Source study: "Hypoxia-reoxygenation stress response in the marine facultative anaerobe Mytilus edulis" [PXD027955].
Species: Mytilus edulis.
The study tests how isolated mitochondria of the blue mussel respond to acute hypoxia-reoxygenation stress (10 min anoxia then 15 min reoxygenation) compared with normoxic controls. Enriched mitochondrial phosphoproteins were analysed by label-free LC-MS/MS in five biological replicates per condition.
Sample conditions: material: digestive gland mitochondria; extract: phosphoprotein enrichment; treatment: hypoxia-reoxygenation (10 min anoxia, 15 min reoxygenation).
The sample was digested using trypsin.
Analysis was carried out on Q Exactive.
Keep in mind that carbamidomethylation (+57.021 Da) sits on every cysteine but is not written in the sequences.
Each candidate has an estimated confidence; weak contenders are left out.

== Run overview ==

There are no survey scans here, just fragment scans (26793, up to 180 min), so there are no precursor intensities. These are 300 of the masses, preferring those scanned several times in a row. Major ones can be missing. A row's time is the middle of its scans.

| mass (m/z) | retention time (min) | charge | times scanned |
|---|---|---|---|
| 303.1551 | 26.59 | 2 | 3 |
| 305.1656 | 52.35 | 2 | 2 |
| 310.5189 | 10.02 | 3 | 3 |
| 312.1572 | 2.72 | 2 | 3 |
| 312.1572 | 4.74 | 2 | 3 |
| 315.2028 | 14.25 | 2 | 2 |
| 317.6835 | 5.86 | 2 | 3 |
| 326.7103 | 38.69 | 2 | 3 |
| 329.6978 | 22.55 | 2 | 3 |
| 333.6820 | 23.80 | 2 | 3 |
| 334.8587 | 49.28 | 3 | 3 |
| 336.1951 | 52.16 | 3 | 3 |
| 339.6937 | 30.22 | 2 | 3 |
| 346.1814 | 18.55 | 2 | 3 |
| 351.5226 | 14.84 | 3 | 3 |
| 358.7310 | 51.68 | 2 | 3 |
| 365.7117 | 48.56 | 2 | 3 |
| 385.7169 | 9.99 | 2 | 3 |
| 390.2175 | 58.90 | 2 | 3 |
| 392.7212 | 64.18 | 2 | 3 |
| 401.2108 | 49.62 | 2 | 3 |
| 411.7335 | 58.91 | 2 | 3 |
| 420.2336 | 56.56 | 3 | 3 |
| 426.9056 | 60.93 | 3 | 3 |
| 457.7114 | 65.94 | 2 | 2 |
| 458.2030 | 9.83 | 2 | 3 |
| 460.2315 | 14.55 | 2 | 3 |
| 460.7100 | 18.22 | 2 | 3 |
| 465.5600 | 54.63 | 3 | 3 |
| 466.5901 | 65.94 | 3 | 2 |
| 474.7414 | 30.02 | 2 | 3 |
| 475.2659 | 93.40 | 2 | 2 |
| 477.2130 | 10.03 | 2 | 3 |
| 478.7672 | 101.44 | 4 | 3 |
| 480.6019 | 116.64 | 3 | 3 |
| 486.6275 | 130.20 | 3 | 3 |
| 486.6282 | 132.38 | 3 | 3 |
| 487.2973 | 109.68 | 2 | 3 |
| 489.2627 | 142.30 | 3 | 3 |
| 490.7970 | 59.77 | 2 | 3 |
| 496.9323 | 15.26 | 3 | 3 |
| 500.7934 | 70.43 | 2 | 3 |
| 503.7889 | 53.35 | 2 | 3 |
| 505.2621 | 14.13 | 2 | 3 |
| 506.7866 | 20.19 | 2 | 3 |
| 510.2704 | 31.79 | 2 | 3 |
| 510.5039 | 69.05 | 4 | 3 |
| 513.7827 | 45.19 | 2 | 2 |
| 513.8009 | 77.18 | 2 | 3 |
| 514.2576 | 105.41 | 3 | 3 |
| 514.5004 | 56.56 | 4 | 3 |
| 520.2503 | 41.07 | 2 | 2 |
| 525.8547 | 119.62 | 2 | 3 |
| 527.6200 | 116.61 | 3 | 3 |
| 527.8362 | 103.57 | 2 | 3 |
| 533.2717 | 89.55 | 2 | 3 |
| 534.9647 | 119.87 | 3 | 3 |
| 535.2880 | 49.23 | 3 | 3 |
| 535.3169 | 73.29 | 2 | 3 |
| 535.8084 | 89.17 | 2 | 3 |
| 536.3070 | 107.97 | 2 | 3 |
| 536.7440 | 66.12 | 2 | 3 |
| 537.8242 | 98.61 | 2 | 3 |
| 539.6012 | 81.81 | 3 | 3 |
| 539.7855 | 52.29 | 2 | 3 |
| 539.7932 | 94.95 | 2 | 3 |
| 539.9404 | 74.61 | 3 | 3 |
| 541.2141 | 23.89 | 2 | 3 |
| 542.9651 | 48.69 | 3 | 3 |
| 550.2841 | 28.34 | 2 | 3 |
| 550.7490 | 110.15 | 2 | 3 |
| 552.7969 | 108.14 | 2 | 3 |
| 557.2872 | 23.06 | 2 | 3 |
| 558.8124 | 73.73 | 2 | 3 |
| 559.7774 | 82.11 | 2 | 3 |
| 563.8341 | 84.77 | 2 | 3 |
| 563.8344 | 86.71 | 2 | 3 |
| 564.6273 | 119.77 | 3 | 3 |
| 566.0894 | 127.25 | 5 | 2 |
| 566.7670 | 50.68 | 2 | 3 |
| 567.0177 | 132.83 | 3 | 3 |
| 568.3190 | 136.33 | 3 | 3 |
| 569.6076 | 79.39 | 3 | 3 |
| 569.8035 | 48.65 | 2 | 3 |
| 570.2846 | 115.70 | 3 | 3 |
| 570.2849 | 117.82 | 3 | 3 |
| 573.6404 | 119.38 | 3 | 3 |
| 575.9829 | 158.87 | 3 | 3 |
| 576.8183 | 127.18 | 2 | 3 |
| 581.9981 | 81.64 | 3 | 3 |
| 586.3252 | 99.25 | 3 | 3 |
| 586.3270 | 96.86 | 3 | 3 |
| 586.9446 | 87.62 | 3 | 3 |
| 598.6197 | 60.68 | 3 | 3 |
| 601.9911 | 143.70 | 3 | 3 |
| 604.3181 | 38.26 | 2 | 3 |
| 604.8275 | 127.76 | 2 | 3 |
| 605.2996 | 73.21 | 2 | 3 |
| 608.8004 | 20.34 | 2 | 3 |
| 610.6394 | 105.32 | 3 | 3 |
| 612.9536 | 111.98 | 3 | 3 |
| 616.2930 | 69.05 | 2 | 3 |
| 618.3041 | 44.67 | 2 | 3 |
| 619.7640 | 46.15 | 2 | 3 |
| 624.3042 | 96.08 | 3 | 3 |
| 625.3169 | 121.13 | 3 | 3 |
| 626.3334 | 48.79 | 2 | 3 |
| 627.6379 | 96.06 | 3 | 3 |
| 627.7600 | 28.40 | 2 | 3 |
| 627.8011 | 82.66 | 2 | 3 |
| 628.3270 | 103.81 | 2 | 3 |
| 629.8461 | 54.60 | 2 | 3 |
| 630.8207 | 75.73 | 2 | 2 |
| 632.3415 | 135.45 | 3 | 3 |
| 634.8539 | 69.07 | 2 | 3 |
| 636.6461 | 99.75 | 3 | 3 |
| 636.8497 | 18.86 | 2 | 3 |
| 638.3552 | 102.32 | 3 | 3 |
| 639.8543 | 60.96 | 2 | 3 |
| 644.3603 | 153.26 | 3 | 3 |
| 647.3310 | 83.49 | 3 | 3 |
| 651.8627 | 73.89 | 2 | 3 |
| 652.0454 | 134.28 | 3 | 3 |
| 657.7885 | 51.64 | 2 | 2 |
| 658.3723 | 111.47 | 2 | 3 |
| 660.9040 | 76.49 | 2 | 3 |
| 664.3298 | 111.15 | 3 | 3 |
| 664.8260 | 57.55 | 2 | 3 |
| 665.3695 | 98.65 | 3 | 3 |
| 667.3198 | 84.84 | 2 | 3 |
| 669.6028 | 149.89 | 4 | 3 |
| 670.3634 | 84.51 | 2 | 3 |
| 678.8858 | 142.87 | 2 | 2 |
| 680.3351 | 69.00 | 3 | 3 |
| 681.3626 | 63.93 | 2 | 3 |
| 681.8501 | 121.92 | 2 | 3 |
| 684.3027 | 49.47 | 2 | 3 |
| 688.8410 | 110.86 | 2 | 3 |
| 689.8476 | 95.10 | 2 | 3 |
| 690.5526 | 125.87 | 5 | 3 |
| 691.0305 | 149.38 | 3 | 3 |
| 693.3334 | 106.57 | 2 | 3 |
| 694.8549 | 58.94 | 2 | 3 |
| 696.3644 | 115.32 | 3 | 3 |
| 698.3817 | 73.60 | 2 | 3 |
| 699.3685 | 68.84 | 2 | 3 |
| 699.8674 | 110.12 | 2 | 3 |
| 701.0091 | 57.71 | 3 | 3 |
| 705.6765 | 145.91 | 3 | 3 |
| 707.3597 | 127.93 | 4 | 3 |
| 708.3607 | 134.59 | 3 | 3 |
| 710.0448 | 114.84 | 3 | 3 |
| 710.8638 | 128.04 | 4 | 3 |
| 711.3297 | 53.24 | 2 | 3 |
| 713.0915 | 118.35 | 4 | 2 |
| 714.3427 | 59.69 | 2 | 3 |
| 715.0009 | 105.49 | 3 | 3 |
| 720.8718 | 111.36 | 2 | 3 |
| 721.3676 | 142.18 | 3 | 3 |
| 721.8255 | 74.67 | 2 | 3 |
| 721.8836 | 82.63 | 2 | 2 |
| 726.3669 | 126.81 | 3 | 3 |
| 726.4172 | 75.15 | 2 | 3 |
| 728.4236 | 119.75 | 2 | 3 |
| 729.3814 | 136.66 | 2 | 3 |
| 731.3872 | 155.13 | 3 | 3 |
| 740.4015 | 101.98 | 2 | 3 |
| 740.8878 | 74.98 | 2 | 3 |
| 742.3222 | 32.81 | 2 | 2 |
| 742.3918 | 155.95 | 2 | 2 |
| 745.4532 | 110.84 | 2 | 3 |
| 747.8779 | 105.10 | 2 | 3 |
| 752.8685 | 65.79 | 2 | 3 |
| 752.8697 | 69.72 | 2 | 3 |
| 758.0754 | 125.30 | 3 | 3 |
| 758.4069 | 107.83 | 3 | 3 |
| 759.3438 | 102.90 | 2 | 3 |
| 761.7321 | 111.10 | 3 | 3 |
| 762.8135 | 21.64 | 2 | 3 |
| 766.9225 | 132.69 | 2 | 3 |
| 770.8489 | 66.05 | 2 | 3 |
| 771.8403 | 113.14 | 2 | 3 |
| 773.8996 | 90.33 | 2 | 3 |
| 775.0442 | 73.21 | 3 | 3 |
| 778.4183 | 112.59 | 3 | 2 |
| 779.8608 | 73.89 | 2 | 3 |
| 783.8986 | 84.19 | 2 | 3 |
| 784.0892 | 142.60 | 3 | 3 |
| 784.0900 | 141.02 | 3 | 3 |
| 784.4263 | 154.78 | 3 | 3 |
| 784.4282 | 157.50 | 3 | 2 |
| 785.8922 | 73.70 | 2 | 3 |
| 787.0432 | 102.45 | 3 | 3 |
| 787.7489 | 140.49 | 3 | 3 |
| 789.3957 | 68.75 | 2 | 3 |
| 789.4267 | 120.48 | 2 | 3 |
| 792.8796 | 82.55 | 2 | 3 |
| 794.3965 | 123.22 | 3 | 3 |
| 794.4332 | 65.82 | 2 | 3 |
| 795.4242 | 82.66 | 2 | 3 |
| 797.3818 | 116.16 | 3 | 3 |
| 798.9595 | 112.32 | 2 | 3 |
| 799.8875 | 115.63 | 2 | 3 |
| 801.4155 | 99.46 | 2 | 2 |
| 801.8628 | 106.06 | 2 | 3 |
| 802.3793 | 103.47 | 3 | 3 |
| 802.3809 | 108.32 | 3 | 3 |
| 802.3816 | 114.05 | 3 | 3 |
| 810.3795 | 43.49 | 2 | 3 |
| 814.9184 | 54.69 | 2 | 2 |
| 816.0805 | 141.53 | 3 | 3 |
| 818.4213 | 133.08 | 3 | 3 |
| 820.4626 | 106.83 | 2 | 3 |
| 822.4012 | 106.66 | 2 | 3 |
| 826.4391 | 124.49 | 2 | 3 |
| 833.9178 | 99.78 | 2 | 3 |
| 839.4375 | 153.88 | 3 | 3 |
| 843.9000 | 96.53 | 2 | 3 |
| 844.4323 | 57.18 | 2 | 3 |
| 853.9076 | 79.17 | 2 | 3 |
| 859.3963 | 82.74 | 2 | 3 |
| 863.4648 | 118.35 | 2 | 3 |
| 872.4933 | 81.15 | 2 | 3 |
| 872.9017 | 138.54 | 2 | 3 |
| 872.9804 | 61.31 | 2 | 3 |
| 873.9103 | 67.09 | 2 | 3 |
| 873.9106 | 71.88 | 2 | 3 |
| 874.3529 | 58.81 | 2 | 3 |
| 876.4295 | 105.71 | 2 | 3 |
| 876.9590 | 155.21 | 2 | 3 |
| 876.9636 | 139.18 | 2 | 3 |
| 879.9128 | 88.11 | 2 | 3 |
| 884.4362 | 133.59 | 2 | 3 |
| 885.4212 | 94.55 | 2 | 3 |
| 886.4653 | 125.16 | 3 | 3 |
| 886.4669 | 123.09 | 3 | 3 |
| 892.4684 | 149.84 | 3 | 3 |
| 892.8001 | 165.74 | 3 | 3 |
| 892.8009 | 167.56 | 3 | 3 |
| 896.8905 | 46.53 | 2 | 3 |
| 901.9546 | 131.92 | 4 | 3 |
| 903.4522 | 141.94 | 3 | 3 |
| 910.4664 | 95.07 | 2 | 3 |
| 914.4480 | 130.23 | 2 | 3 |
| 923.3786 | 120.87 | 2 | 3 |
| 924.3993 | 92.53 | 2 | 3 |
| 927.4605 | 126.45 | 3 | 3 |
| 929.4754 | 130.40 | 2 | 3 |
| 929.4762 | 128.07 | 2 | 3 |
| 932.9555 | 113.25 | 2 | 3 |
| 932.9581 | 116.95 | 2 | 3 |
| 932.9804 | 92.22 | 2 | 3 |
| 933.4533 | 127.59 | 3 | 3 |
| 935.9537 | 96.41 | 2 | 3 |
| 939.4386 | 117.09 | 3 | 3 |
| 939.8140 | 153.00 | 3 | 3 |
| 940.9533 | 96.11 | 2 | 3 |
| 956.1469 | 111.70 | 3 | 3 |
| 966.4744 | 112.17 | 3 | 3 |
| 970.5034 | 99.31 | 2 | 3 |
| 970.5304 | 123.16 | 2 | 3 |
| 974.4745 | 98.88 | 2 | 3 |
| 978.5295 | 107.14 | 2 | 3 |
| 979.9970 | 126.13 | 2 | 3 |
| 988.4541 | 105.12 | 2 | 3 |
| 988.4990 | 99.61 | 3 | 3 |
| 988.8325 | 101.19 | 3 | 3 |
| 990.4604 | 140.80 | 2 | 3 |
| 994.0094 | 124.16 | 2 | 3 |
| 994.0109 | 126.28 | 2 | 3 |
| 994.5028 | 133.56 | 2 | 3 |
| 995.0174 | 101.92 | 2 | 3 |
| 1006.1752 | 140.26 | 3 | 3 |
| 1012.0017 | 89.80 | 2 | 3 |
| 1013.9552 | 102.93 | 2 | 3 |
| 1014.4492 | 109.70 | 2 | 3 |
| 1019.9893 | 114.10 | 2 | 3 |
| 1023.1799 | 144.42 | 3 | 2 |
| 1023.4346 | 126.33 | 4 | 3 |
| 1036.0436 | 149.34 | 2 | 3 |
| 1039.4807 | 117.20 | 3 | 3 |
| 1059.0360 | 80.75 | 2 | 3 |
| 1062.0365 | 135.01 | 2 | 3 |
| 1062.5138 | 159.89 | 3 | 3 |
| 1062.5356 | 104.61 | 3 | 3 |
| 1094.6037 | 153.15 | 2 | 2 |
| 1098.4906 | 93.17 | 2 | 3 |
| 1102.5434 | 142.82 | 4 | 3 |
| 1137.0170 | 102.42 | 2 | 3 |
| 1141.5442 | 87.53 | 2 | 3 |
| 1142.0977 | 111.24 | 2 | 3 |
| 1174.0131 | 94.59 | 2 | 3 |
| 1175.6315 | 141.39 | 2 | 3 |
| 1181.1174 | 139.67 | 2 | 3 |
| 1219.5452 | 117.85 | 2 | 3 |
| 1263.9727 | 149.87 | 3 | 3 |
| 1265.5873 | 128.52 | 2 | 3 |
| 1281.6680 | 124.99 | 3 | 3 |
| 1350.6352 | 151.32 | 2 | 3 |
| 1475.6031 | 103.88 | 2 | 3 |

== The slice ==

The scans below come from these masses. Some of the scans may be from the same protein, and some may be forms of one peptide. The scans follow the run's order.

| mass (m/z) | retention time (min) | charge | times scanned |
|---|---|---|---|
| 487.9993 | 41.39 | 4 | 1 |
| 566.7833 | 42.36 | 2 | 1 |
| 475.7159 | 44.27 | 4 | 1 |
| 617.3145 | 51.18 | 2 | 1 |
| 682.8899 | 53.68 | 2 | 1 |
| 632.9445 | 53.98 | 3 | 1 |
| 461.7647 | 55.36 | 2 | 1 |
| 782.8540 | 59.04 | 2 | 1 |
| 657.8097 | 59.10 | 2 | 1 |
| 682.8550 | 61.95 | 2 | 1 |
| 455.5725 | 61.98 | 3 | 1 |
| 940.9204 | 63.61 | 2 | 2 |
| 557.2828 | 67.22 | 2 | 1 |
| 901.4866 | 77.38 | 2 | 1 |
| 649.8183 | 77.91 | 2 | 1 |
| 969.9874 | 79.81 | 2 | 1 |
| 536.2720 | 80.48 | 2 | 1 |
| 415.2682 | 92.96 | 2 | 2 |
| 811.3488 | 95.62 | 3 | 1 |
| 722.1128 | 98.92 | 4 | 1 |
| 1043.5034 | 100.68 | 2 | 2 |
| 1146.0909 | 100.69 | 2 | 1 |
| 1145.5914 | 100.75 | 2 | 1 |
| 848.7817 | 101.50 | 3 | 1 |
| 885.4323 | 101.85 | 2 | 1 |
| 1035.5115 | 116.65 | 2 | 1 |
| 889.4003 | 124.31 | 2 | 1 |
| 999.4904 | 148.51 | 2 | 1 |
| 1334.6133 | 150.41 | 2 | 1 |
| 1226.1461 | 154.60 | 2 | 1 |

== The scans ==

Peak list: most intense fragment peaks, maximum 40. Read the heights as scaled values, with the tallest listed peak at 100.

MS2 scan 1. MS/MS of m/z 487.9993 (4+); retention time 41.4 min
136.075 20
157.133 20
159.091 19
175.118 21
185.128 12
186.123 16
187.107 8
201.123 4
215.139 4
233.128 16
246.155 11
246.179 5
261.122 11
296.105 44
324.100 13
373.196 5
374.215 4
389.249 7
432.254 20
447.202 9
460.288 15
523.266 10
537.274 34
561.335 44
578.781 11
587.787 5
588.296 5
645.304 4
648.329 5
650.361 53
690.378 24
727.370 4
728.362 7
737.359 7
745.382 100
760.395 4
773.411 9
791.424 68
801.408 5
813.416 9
Candidate: SKPYWLEDGKPTDKER (0.90)
Identified fragments:
136.075,Imm-Y
159.091,Imm-W
175.118,y1
373.196,y6++
432.254,y3
447.202,int. PYW
523.266,y9++
578.781,y10-H2O++
587.787,y10++
645.304,b5-NH3
648.329,y5
727.370,y6-H2O
728.362,y6-NH3
745.382,y6

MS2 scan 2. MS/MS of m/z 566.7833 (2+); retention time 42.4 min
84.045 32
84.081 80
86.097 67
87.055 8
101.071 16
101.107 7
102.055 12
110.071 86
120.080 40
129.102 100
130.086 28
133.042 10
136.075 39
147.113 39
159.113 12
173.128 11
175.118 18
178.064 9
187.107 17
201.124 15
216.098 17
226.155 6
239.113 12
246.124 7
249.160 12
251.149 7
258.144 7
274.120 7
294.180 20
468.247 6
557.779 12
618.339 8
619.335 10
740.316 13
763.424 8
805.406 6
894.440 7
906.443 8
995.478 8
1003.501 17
Candidate: HTNLCNVFK (0.99)
Identified fragments:
84.081,Imm-K-NH3
86.097,Imm-L/I
87.055,Imm-N
101.107,Imm-K
110.071,Imm-H
120.080,Imm-F
129.102,y1-H2O
130.086,y1-NH3
133.042,Imm-C(cam)
147.113,y1
239.113,b2
294.180,y2
557.779,prec-H2O++
740.316,b6
894.440,y7
995.478,y8

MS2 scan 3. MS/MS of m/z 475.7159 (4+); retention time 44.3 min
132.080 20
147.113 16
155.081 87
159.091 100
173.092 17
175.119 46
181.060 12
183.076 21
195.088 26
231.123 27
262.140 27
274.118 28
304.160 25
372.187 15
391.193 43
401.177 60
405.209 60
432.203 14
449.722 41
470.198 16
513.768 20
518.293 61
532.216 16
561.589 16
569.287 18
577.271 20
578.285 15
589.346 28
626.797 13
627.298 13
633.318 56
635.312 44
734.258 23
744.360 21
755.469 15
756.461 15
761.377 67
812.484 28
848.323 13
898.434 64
Candidate: EAEDWNEKHQDLTER (0.99)
Identified fragments:
159.091,Imm-W
173.092,a2
175.119,y1
183.076,b2-H2O
304.160,y2
372.187,y6-H2O++
405.209,y3
449.722,y7++
513.768,y8++
518.293,y4
569.287,y9-H2O++
578.285,y9++
626.797,y10-NH3++
627.298,y10-NH3++ isotope
633.318,y5
635.312,y10++
761.377,y6
898.434,y7

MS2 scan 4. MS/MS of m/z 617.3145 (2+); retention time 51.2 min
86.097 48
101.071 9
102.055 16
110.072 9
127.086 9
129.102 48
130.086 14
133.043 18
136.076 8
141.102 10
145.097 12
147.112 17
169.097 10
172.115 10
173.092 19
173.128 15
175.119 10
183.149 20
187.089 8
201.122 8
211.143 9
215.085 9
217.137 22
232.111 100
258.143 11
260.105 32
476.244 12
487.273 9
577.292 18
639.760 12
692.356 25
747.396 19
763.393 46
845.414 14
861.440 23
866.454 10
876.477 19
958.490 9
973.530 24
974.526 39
Candidate: CVLNGLTSNQK (0.99)
Identified fragments:
86.097,Imm-L/I
101.071,Imm-Q
129.102,y1-H2O
130.086,y1-NH3
133.043,a1
147.112,y1
232.111,a2
258.143,y2-NH3
260.105,b2
476.244,y4
577.292,y5
747.396,y7
845.414,b8
861.440,y8
974.526,y9
Probably mixed in: TASPLASSTLER (2+), giving b2 173.092, y1 175.119, y6 692.356, y7 763.393, y8 876.477, y9 973.530

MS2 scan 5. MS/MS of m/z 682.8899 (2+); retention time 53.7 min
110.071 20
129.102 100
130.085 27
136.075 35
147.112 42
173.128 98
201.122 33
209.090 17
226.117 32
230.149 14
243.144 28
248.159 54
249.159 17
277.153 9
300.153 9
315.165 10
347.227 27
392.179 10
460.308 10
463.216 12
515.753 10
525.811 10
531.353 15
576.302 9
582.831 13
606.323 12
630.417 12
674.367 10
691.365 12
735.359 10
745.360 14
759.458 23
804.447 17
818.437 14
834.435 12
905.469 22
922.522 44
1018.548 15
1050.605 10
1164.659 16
Candidate: SINKYEVAIVTK (0.99)
Identified fragments:
129.102,y1-H2O
130.085,y1-NH3
136.075,Imm-Y
147.112,y1
173.128,a2
201.122,b2
230.149,y2-H2O
243.144,int. NK
248.159,y2
300.153,int. EVA
315.165,b3
347.227,y3
392.179,int. YEV
460.308,y4
463.216,int. YEVA
525.811,y9++
531.353,y5
582.831,y10++
606.323,b5
630.417,y6
735.359,b6
759.458,y7
834.435,b7
905.469,b8
922.522,y8
1018.548,b9
1050.605,y9
1164.659,y10

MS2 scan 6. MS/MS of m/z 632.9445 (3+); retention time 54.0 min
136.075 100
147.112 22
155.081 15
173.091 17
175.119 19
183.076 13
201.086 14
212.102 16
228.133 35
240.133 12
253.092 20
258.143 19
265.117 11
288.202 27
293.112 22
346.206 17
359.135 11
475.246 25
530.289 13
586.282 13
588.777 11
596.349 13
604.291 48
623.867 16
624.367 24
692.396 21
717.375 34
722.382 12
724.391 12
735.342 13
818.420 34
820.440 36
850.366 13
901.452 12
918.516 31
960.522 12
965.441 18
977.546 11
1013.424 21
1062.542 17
Candidate: EAYENNPNM(+15.99)TLEEAQK (0.99)
Identified fragments:
136.075,Imm-Y
147.112,y1
173.091,a2
183.076,b2-H2O
201.086,b2
212.102,int. NP
258.143,y2-NH3
265.117,int. YE-CO
293.112,int. YE
346.206,y3
359.135,int. PNM(+15.99)
475.246,y4
586.282,y5-H2O
588.777,y10++
604.291,y5
717.375,y6
818.420,y7
901.452,y8-CH4SO

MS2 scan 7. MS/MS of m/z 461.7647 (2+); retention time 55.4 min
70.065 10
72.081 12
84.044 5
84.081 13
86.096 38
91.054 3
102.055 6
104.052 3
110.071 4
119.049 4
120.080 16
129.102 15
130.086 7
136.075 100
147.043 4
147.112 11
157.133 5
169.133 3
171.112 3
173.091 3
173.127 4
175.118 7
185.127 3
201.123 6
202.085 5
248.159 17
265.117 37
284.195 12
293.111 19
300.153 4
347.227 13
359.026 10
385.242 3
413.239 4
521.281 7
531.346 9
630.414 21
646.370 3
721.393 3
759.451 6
Relative to scan 5, this peptide measures about 442.25 Da lighter. Shared peaks include that scan's y1, y2, y3, y5, y6 and y7. Shifted by that mass: that scan's b6 to 293.111 (b2 here).
Candidate: YEVAIVTK (0.99)
Identified fragments:
72.081,Imm-V
84.044,Imm-E-H2O
84.081,Imm-K-NH3
86.096,Imm-L/I
102.055,Imm-E
129.102,y1-H2O
130.086,y1-NH3
136.075,Imm-Y
147.112,y1
157.133,int. AI-CO
171.112,int. VA
173.127,int. VT-CO
185.127,int. AI
201.123,int. VT
248.159,y2
265.117,a2
284.195,int. VAI
293.111,b2
300.153,int. EVA
347.227,y3
385.242,int. AIVT
413.239,int. EVAI
531.346,y5
630.414,y6
759.451,y7

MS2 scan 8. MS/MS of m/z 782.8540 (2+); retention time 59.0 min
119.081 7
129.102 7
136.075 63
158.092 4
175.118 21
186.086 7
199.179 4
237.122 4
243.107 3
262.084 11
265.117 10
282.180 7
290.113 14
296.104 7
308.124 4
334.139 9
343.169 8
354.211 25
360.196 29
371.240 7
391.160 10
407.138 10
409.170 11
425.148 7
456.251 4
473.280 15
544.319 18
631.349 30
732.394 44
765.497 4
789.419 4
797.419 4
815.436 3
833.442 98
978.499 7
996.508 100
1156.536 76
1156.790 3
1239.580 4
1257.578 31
Candidate: GSYTCYTTSAIGQR (0.99)
Identified fragments:
136.075,Imm-Y
158.092,y1-NH3
175.118,y1
186.086,int. GQ
237.122,int. YT-CO
262.084,int. TC
265.117,int. YT
290.113,b3-H2O
308.124,b3
343.169,y3-NH3
360.196,y3
391.160,b4-H2O
407.138,int. YTC-H2O
409.170,b4
425.148,int. YTC
456.251,y4-NH3
473.280,y4
544.319,y5
631.349,y6
732.394,y7
815.436,y8-H2O
833.442,y8
978.499,y9-H2O
996.508,y9
1156.536,y10
1239.580,y11-H2O
1257.578,y11

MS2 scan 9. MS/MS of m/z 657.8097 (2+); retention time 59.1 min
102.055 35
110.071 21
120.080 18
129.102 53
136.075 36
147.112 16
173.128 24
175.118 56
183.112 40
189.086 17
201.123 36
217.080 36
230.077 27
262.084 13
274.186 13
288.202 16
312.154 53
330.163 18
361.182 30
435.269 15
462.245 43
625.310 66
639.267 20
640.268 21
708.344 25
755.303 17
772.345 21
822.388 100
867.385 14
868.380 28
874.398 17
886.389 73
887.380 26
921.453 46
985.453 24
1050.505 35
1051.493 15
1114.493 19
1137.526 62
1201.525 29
Candidate: ISEVNM(+15.99)YGMVR (0.99)
Identified fragments:
102.055,Imm-E
136.075,Imm-Y
173.128,a2
175.118,y1
183.112,b2-H2O
189.086,int. SE-CO
201.123,b2
217.080,int. SE
262.084,int. NM(+15.99)
274.186,y2
312.154,b3-H2O
330.163,b3
462.245,y4
625.310,y5
708.344,y6-CH4SO
772.345,y6
822.388,y7-CH4SO
886.389,y7
921.453,y8-CH4SO
985.453,y8
1114.493,y9
1137.526,y10-CH4SO
1201.525,y10

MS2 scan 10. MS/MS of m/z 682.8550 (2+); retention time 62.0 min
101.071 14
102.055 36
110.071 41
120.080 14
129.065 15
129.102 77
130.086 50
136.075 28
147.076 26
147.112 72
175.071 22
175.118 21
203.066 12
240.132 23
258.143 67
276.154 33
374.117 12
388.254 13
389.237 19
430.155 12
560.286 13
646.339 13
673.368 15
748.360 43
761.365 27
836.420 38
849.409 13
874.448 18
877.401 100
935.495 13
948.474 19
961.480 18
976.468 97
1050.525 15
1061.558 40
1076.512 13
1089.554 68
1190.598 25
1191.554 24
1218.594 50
Candidate: VTFREDEVLEK (0.99)
Identified fragments:
102.055,Imm-E
120.080,Imm-F
129.102,y1-H2O
130.086,y1-NH3
147.112,y1
258.143,y2-H2O
276.154,y2
374.117,int. EDE
389.237,y3
748.360,b6
849.409,a7
877.401,b7
948.474,a8
976.468,b8
1061.558,a9
1089.554,b9
1190.598,a10
1218.594,b10
Probably mixed in: SSDDSLDEELQK (2+), giving b2 175.071, y3 388.254, y5 646.339, y6 761.365, y7 874.448, y8 961.480, y9 1076.512

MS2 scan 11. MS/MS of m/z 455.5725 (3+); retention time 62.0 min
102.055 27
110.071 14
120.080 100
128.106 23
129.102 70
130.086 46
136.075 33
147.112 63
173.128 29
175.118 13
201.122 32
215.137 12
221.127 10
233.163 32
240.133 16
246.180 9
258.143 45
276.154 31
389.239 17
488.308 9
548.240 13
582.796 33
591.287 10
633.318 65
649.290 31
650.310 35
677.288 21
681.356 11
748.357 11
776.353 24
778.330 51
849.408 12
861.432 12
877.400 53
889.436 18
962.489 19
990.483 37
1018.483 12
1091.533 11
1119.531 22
Same neutral mass as scan 10, in a different charge state and at about the same time. Shared peaks include that scan's b6, b7, y1, y2 and y3.
Candidate: VTFREDEVLEK (0.99)
Identified fragments:
102.055,Imm-E
120.080,Imm-F
129.102,y1-H2O
130.086,y1-NH3
147.112,y1
173.128,a2
201.122,b2
258.143,y2-H2O
276.154,y2
389.239,y3
488.308,y4
548.240,int. FRED
582.796,y9++
633.318,y10++
748.357,b6
849.408,a7
877.400,b7

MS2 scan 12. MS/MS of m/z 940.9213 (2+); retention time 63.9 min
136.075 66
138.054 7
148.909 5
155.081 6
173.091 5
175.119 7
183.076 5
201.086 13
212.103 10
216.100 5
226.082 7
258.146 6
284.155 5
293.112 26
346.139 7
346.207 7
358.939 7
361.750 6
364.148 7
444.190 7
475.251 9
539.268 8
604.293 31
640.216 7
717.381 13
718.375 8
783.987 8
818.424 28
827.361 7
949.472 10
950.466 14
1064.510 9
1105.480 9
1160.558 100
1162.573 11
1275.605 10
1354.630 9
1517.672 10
Against scan 6, the neutral mass is about 15.98 Da lighter. The peaks in common include that scan's b2, y3, y4, y5, y6 and y7.
Candidate: EAYENNPNMTLEEAQK (0.99)
Identified fragments:
136.075,Imm-Y
173.091,a2
183.076,b2-H2O
201.086,b2
212.103,int. NP
258.146,y2-NH3
293.112,int. YE
346.139,b3-H2O
346.207,y3
364.148,b3
444.190,int. PNMT
475.251,y4
604.293,y5
717.381,y6
818.424,y7
949.472,y8
1160.558,y10
1517.672,y13

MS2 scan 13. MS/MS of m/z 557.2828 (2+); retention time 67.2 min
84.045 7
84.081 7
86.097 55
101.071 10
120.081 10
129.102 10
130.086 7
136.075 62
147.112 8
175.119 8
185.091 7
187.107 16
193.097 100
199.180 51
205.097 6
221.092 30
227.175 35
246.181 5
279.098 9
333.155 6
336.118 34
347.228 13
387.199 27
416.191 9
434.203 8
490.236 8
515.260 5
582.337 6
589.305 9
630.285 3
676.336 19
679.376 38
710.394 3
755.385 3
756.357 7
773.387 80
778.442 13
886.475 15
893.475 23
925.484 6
Candidate: GYDVGFQTVK (0.99)
Identified fragments:
84.045,Imm-Q-NH3
84.081,Imm-K-NH3
101.071,Imm-Q
120.081,Imm-F
129.102,y1-H2O
130.086,y1-NH3
136.075,Imm-Y
147.112,y1
193.097,a2
205.097,int. GF
221.092,b2
246.181,y2
279.098,int. YD
333.155,int. GFQ
336.118,b3
347.228,y3
434.203,int. GFQT
679.376,y6
778.442,y7
893.475,y8

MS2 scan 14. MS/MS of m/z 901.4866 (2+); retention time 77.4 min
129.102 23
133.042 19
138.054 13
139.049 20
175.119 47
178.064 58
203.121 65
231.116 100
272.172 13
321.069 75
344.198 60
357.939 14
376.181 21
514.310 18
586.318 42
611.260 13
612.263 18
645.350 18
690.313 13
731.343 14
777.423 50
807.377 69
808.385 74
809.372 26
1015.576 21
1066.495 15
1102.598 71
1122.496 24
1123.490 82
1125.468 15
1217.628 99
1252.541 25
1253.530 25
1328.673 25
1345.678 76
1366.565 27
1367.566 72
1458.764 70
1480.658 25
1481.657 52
Candidate: MVILQDSGTIVMNKPR (0.99)
Identified fragments:
175.119,y1
203.121,a2
231.116,b2
272.172,y2
344.198,b3
514.310,y4
645.350,y5
777.423,y14-H2O++
1015.576,y9
1102.598,y10
1217.628,y11
1328.673,y12-NH3
1345.678,y12
1458.764,y13

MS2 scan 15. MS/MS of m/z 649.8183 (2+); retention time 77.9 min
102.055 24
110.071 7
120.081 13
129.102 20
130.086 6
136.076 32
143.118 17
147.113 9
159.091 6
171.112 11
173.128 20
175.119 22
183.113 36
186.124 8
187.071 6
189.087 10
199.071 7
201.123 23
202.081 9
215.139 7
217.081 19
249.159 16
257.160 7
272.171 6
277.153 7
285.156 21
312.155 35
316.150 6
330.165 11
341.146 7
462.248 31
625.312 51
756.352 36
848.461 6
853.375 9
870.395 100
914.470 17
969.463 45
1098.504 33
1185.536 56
Relative to scan 9, this peptide measures about 15.98 Da lighter. Recurring here: that scan's b2, b3, y1, y4 and y5. Shifted by that mass: that scan's y6 to 756.352, y7 to 870.395, y8 to 969.463, y9 to 1098.504, y10 to 1185.536.
Candidate: ISEVNMYGMVR (0.99)
Identified fragments:
102.055,Imm-E
136.076,Imm-Y
173.128,a2
175.119,y1
183.113,b2-H2O
189.087,int. SE-CO
199.071,int. SE-H2O
201.123,b2
217.081,int. SE
257.160,y2-NH3
312.155,b3-H2O
316.150,int. SEV
330.165,b3
462.248,y4
625.312,y5
756.352,y6
853.375,y7-NH3
870.395,y7
969.463,y8
1098.504,y9
1185.536,y10

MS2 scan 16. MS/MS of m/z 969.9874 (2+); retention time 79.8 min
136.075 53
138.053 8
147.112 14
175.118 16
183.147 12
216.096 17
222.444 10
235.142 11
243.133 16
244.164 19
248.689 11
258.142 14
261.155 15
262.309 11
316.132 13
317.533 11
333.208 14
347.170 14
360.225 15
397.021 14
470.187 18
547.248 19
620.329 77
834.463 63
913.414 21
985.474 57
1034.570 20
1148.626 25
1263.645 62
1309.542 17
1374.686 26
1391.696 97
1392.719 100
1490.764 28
Candidate: MTTNVQDNSLTISGTISR selected as M+1 (0.90)
Identified fragments:
175.118,y1
216.096,int. TN
258.142,int. ISG
316.132,b3-H2O
547.248,b5
620.329,y6
834.463,y8
1034.570,y10
1148.626,y11
1263.645,y12
1374.686,y13-NH3
1391.696,y13
1490.764,y14

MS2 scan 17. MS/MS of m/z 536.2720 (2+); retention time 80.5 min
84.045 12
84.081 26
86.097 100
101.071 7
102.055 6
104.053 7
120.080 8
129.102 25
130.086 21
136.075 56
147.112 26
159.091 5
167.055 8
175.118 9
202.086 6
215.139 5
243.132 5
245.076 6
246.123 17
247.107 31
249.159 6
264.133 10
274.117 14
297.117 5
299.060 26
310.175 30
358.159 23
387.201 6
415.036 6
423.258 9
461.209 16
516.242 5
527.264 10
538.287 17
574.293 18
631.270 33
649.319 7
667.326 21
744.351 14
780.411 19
Candidate: QYLEDLYK (0.99)
Identified fragments:
84.045,Imm-E-H2O
84.081,Imm-K-NH3
86.097,Imm-L/I
101.071,a1
102.055,Imm-E
129.102,y1-H2O
130.086,y1-NH3
136.075,Imm-Y
147.112,y1
215.139,int. LE-CO
243.132,int. LE
245.076,int. ED
264.133,a2
274.117,b2-H2O
310.175,y2
358.159,int. LED
387.201,b3-H2O
423.258,y3
516.242,b4-H2O
527.264,prec-H2O++
538.287,y4
631.270,b5-H2O
649.319,y5-H2O
667.326,y5
744.351,b6-H2O
780.411,y6

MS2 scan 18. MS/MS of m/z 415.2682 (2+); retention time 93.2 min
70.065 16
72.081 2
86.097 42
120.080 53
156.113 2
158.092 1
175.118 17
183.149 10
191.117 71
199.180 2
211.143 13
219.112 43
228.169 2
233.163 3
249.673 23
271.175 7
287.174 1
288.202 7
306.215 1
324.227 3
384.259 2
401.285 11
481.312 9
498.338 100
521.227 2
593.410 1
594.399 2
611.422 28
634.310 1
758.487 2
Candidate: AFLPLIR (0.80); AFLPLLR (0.15)
Leucine and isoleucine cannot be told apart here.
Identified fragments (best match):
70.065,Imm-P
86.097,Imm-L/I
120.080,Imm-F
158.092,y1-NH3
175.118,y1
183.149,int. LP-CO
191.117,a2
211.143,int. LP
219.112,b2
249.673,y4++
271.175,y2-NH3
288.202,y2
306.215,y5++
324.227,int. LPL
384.259,y3-NH3
401.285,y3
481.312,y4-NH3
498.338,y4
594.399,y5-NH3
611.422,y5
758.487,y6

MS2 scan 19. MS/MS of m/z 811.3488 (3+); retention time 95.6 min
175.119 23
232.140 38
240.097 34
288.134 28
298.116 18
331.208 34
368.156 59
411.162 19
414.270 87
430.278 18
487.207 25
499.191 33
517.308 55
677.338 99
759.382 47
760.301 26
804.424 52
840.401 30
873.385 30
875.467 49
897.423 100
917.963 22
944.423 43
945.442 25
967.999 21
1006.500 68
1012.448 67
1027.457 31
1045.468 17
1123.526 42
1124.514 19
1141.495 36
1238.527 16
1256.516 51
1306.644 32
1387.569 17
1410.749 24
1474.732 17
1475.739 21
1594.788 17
Candidate: WYHTGDIATMDEDGYCSVVGR (0.99)
Identified fragments:
175.119,y1
232.140,y2
331.208,y3
411.162,int. HTGD
430.278,y4
487.207,b3
517.308,y5
677.338,y6
760.301,b6
840.401,y7
873.385,b7
897.423,y8
944.423,b8
1012.448,y9
1027.457,b9-H2O
1045.468,b9
1141.495,y10
1256.516,y11
1387.569,y12

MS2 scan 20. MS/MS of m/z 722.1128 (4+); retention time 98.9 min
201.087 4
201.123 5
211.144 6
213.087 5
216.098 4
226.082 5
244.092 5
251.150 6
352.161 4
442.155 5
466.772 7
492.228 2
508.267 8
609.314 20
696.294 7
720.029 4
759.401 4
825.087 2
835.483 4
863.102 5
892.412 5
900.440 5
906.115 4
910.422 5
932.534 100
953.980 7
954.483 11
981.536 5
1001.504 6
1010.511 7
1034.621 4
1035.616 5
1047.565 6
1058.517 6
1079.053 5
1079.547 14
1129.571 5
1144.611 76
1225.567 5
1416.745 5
Candidate: VAENTDVHLTCQTSGKPDPIITWFR (0.90)
Identified fragments:
201.087,int. AE
211.144,int. PI
213.087,int. PD
216.098,int. NT
226.082,int. EN-H2O
244.092,int. EN
251.150,int. HL
352.161,int. DVH
466.772,y7++
508.267,y3
609.314,y4
759.401,y13++
835.483,y6
932.534,y7
953.980,y16++
954.483,y16++ isotope
1001.504,y17-H2O++
1010.511,y17++
1047.565,y8
1079.053,y18++
1144.611,y9
1416.745,y12

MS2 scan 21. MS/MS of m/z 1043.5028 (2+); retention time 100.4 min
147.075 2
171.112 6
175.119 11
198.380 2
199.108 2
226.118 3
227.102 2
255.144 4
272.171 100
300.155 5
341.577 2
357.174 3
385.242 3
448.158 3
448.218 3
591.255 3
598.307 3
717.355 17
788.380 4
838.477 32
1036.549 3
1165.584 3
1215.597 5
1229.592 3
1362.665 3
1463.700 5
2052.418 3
Candidate: GLELGQMQEM(+15.99)DPQIIDPR (0.85); GLELGQM(+15.99)QEMDPQIIDPR (0.05)
Localization is not certain.
Identified fragments (best match):
171.112,b2
175.119,y1
226.118,int. PQ
255.144,y2-NH3
272.171,y2
300.155,b3
838.477,y7
1165.584,y10-CH4SO
1229.592,y10

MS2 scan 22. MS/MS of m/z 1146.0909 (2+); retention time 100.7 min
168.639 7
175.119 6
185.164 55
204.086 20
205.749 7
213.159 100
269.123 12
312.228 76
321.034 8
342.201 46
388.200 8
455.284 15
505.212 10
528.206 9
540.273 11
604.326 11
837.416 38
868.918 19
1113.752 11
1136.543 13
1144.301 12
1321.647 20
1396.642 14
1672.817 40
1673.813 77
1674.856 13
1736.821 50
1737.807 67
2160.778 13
Candidate: VIVIEPGNFGGATGM(+15.99)LNEQSLK selected as M+1 (0.90)
Identified fragments:
185.164,a2
213.159,b2
269.123,int. PGN
312.228,b3
342.201,int. VIE
455.284,int. IVIE
604.326,y5
868.918,y17++
1136.543,y10
1321.647,y13
1672.817,y17-CH4SO
1673.813,y17-CH4SO isotope
1736.821,y17

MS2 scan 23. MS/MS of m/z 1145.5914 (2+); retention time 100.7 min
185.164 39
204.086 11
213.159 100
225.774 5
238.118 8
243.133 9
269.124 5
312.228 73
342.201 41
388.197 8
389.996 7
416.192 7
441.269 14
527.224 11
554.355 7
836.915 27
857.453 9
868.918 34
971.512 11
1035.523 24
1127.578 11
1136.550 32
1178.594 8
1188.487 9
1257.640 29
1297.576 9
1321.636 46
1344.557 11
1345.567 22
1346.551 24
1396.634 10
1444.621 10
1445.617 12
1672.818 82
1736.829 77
Candidate: VIVIEPGNFGGATGM(+15.99)LNEQSLK (0.90)
Identified fragments:
185.164,a2
213.159,b2
243.133,int. IE
269.124,int. PGN
312.228,b3
342.201,int. VIE
416.192,int. PGNF
554.355,b5
836.915,y17-CH4SO++
868.918,y17++
971.512,y9-CH4SO
1035.523,y9
1136.550,y10
1257.640,y13-CH4SO
1321.636,y13
1736.829,y17

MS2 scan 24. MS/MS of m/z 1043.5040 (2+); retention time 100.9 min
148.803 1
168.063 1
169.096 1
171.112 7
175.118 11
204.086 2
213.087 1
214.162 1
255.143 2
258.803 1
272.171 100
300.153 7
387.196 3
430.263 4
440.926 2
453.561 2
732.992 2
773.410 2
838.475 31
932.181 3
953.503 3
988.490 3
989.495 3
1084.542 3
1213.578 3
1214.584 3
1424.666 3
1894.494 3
The same precursor as scan 21. A modification may sit on another residue here, which would move the fragments between the two sites. The peaks in common include that scan's b2, b3, y1, y2 and y7.
Candidate: GLELGQM(+15.99)QEMDPQIIDPR (0.99)
Identified fragments:
171.112,b2
175.118,y1
213.087,int. DP
255.143,y2-NH3
272.171,y2
300.153,b3
387.196,y3
838.475,y7
953.503,y8
1084.542,y9
1213.578,y10
1214.584,y10 isotope

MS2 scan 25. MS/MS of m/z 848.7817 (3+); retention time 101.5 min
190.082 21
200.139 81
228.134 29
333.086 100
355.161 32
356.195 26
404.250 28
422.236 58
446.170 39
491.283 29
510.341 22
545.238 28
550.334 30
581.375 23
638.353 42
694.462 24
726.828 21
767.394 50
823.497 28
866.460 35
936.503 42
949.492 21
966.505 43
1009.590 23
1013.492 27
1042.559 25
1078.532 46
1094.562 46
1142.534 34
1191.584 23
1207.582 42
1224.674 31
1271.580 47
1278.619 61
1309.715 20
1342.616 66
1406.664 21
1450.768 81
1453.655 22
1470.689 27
Candidate: DGCIVKPPVQPETNWEIAHLIK (0.99)
Identified fragments:
333.086,b3
355.161,int. QPE
422.236,int. PPVQ
446.170,b4
510.341,y4
545.238,b5
581.375,y5
694.462,y6
823.497,y7
936.503,y16++
966.505,b9
1009.590,y8
1094.562,b10
1224.674,y10
1450.768,y12

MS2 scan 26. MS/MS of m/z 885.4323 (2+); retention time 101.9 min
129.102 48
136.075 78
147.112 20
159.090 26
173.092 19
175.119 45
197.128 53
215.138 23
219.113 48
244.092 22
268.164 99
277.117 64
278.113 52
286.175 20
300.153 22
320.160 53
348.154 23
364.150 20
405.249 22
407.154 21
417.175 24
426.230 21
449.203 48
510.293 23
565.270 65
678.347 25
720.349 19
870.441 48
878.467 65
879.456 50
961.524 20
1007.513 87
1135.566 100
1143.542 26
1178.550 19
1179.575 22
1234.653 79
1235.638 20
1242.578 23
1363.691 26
Candidate: no confident match

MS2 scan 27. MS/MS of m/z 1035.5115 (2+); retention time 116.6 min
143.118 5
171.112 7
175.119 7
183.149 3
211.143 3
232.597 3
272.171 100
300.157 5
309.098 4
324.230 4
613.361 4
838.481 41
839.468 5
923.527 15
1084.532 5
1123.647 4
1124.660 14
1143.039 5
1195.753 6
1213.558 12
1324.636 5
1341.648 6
Compared with scan 21, this peptide measures about 15.98 Da lighter. Shared peaks include scan 21's b2, b3, y1, y2 and y7.
Candidate: GLELGQMQEMDPQIIDPR (0.90)
Identified fragments:
143.118,a2
171.112,b2
175.119,y1
272.171,y2
300.157,b3
613.361,y5
838.481,y7
1084.532,y9
1324.636,y11-NH3
1341.648,y11

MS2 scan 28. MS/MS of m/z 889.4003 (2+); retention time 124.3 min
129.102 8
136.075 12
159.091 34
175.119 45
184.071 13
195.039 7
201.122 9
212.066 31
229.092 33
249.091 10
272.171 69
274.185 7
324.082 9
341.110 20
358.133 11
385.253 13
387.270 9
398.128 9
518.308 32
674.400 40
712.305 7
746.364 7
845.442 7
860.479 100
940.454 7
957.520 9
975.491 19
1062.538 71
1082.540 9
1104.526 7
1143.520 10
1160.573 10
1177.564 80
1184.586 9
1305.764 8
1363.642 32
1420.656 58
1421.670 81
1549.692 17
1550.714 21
Candidate: NNEGWDSDWGVMIVR (0.99)
Identified fragments:
159.091,Imm-W
175.119,y1
212.066,b2-NH3
229.092,b2
274.185,y2
341.110,b3-NH3
358.133,b3
387.270,y3
398.128,b4-NH3
518.308,y4
674.400,y6
860.479,y7
975.491,y8
1062.538,y9
1177.564,y10
1363.642,y11
1420.656,y12
1421.670,y12 isotope
1549.692,y13

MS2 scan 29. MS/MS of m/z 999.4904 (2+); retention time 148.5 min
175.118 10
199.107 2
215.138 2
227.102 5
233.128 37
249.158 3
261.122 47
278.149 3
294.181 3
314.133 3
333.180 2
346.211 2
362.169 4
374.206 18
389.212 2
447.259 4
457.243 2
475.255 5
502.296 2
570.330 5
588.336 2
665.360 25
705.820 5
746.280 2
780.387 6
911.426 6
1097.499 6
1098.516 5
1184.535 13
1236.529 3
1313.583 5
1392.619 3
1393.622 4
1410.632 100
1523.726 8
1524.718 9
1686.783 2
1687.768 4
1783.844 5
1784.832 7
Candidate: LTPYLPESWMDYLVDR (0.99)
Identified fragments:
175.118,y1
199.107,int. TP
215.138,b2
227.102,int. PE
233.128,int. PY-CO
261.122,int. PY
294.181,b3-H2O
314.133,int. PES
362.169,int. TPY
374.206,int. PYL
389.212,y3
447.259,a4
457.243,b4-H2O
475.255,b4
502.296,y4
570.330,b5-H2O
588.336,b5
665.360,y5
705.820,y11++
746.280,int. PESWMD
780.387,y6
911.426,y7
1097.499,y8
1184.535,y9
1313.583,y10
1392.619,y11-H2O
1393.622,y11-NH3
1410.632,y11
1523.726,y12
1524.718,y12 isotope
1686.783,y13
1783.844,y14
1784.832,y14 isotope

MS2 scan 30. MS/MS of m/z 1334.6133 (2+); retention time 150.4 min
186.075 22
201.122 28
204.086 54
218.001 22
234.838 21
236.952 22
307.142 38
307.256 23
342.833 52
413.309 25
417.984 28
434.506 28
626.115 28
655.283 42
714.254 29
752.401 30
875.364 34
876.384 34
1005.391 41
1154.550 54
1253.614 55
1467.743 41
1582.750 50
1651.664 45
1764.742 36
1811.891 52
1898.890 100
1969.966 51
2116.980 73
Candidate: unassigned

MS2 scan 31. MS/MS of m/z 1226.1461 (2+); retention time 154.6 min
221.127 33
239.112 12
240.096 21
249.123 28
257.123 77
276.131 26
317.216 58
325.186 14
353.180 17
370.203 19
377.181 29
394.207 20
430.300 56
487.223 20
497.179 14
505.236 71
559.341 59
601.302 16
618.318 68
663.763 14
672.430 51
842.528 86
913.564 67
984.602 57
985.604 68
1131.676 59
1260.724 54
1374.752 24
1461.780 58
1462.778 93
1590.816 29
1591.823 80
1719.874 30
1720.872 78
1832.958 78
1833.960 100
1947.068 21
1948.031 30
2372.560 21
Candidate: TFQQILEESDQFAAGLLELGIK selected as M+1 (0.99)
Identified fragments:
221.127,a2
249.123,b2
257.123,int. QQ
276.131,int. FQ
317.216,y3
370.203,int. QQI
377.181,b3
430.300,y4
487.223,b4-H2O
505.236,b4
559.341,y5
601.302,b5-NH3
618.318,b5
672.430,y6
842.528,y8
913.564,y9
984.602,y10
985.604,y10 isotope
1131.676,y11
1374.752,y13
1461.780,y14
1462.778,y14 isotope
1590.816,y15
1591.823,y15 isotope
1719.874,y16
1720.872,y16 isotope
1832.958,y17
1833.960,y17 isotope

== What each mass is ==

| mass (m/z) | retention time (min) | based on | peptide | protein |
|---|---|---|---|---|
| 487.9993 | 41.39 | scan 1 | SKPYWLEDGKPTDKER | NRCAM (A0A8S3Q1P9) |
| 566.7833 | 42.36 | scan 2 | HTNLCNVFK | RUN domain-containing protein 3A,RUN domain-containing protein 3B (A0A8S3SVL1) |
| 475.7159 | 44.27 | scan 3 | EAEDWNEKHQDLTER | Uncharacterized protein (A0A8S3QH57) |
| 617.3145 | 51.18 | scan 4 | CVLNGLTSNQK | NRCAM (A0A8S3Q1P9) |
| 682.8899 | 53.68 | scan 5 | SINKYEVAIVTK | Proteasome subunit beta (A0A8S3RB77) |
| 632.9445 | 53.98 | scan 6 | EAYENNPNM(+15.99)TLEEAQK | Proteasome subunit beta (A0A8S3RB77) |
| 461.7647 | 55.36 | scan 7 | YEVAIVTK | Proteasome subunit beta (A0A8S3RB77) |
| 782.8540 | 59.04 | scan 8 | GSYTCYTTSAIGQR | NRCAM (A0A8S3Q1P9) |
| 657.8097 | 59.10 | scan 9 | ISEVNM(+15.99)YGMVR | E1.1.1.30 (A0A8S3QE46) |
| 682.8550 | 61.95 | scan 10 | VTFREDEVLEK | NRCAM (A0A8S3Q1P9) |
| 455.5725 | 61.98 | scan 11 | VTFREDEVLEK | NRCAM (A0A8S3Q1P9) |
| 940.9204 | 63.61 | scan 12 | EAYENNPNMTLEEAQK | Proteasome subunit beta (A0A8S3RB77) |
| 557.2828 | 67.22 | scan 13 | GYDVGFQTVK | NRCAM (A0A8S3Q1P9) |
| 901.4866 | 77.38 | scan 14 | MVILQDSGTIVMNKPR | NRCAM (A0A8S3Q1P9) |
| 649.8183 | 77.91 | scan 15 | ISEVNMYGMVR | E1.1.1.30 (A0A8S3QE46) |
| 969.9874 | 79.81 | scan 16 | MTTNVQDNSLTISGTISR selected as M+1 | NRCAM (A0A8S3Q1P9) |
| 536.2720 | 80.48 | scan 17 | QYLEDLYK | E1.1.1.30 (A0A8S3QE46) |
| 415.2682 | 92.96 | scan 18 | AFLPLIR (I or L uncertain) | E1.1.1.30 (A0A8S3QE46) |
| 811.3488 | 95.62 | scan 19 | WYHTGDIATMDEDGYCSVVGR | Medium-chain acyl-CoA ligase ACSF2, mitochondrial (A0A8S3R3R6) |
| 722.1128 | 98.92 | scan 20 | VAENTDVHLTCQTSGKPDPIITWFR | NRCAM (A0A8S3Q1P9) |
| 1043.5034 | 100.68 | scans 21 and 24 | GLELGQM(+15.99)QEMDPQIIDPR | NRCAM (A0A8S3Q1P9) |
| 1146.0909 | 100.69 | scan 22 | VIVIEPGNFGGATGM(+15.99)LNEQSLK selected as M+1 | E1.1.1.30 (A0A8S3QE46) |
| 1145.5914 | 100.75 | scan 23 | VIVIEPGNFGGATGM(+15.99)LNEQSLK | E1.1.1.30 (A0A8S3QE46) |
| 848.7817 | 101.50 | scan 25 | DGCIVKPPVQPETNWEIAHLIK | Proteasome subunit beta (A0A8S3RB77) |
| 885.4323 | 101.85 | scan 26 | unassigned | - |
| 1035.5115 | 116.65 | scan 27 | GLELGQMQEMDPQIIDPR | NRCAM (A0A8S3Q1P9) |
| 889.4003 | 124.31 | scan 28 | NNEGWDSDWGVMIVR | NRCAM (A0A8S3Q1P9) |
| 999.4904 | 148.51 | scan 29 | LTPYLPESWMDYLVDR | E1.1.1.30 (A0A8S3QE46) |
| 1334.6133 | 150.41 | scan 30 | unassigned | - |
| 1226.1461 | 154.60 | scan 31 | TFQQILEESDQFAAGLLELGIK selected as M+1 | Medium-chain acyl-CoA ligase ACSF2, mitochondrial (A0A8S3R3R6) |

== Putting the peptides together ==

- Scans 1, 4, 8, 10, 11, 13, 14, 16, 20, 21, 24, 27 and 28: 10 peptides of NRCAM (MEDL_4160, A0A8S3Q1P9). These scans cover residues 81-96, 305-318, 329-344, 443-467, 504-518, 572-589, 871-881, 981-1008 and 1012-1022 of its 1204 residues.
- Scans 5, 6, 7, 12 and 25: 4 peptides of Proteasome subunit beta (MEDL_16952, A0A8S3RB77). These scans cover residues 195-210 and 226-259 of its 262 residues.
- Scans 9, 15, 17, 18, 22, 23 and 29: 5 peptides of E1.1.1.30 (MEDL_7977, A0A8S3QE46). These scans cover residues 122-132, 136-142, 191-212, 237-244 and 295-310 of its 317 residues.
- Scans 19 and 31: 2 peptides of Medium-chain acyl-CoA ligase ACSF2, mitochondrial (MEDL_16277, A0A8S3R3R6). These scans cover residues 751-772 and 1134-1154 of its 1263 residues.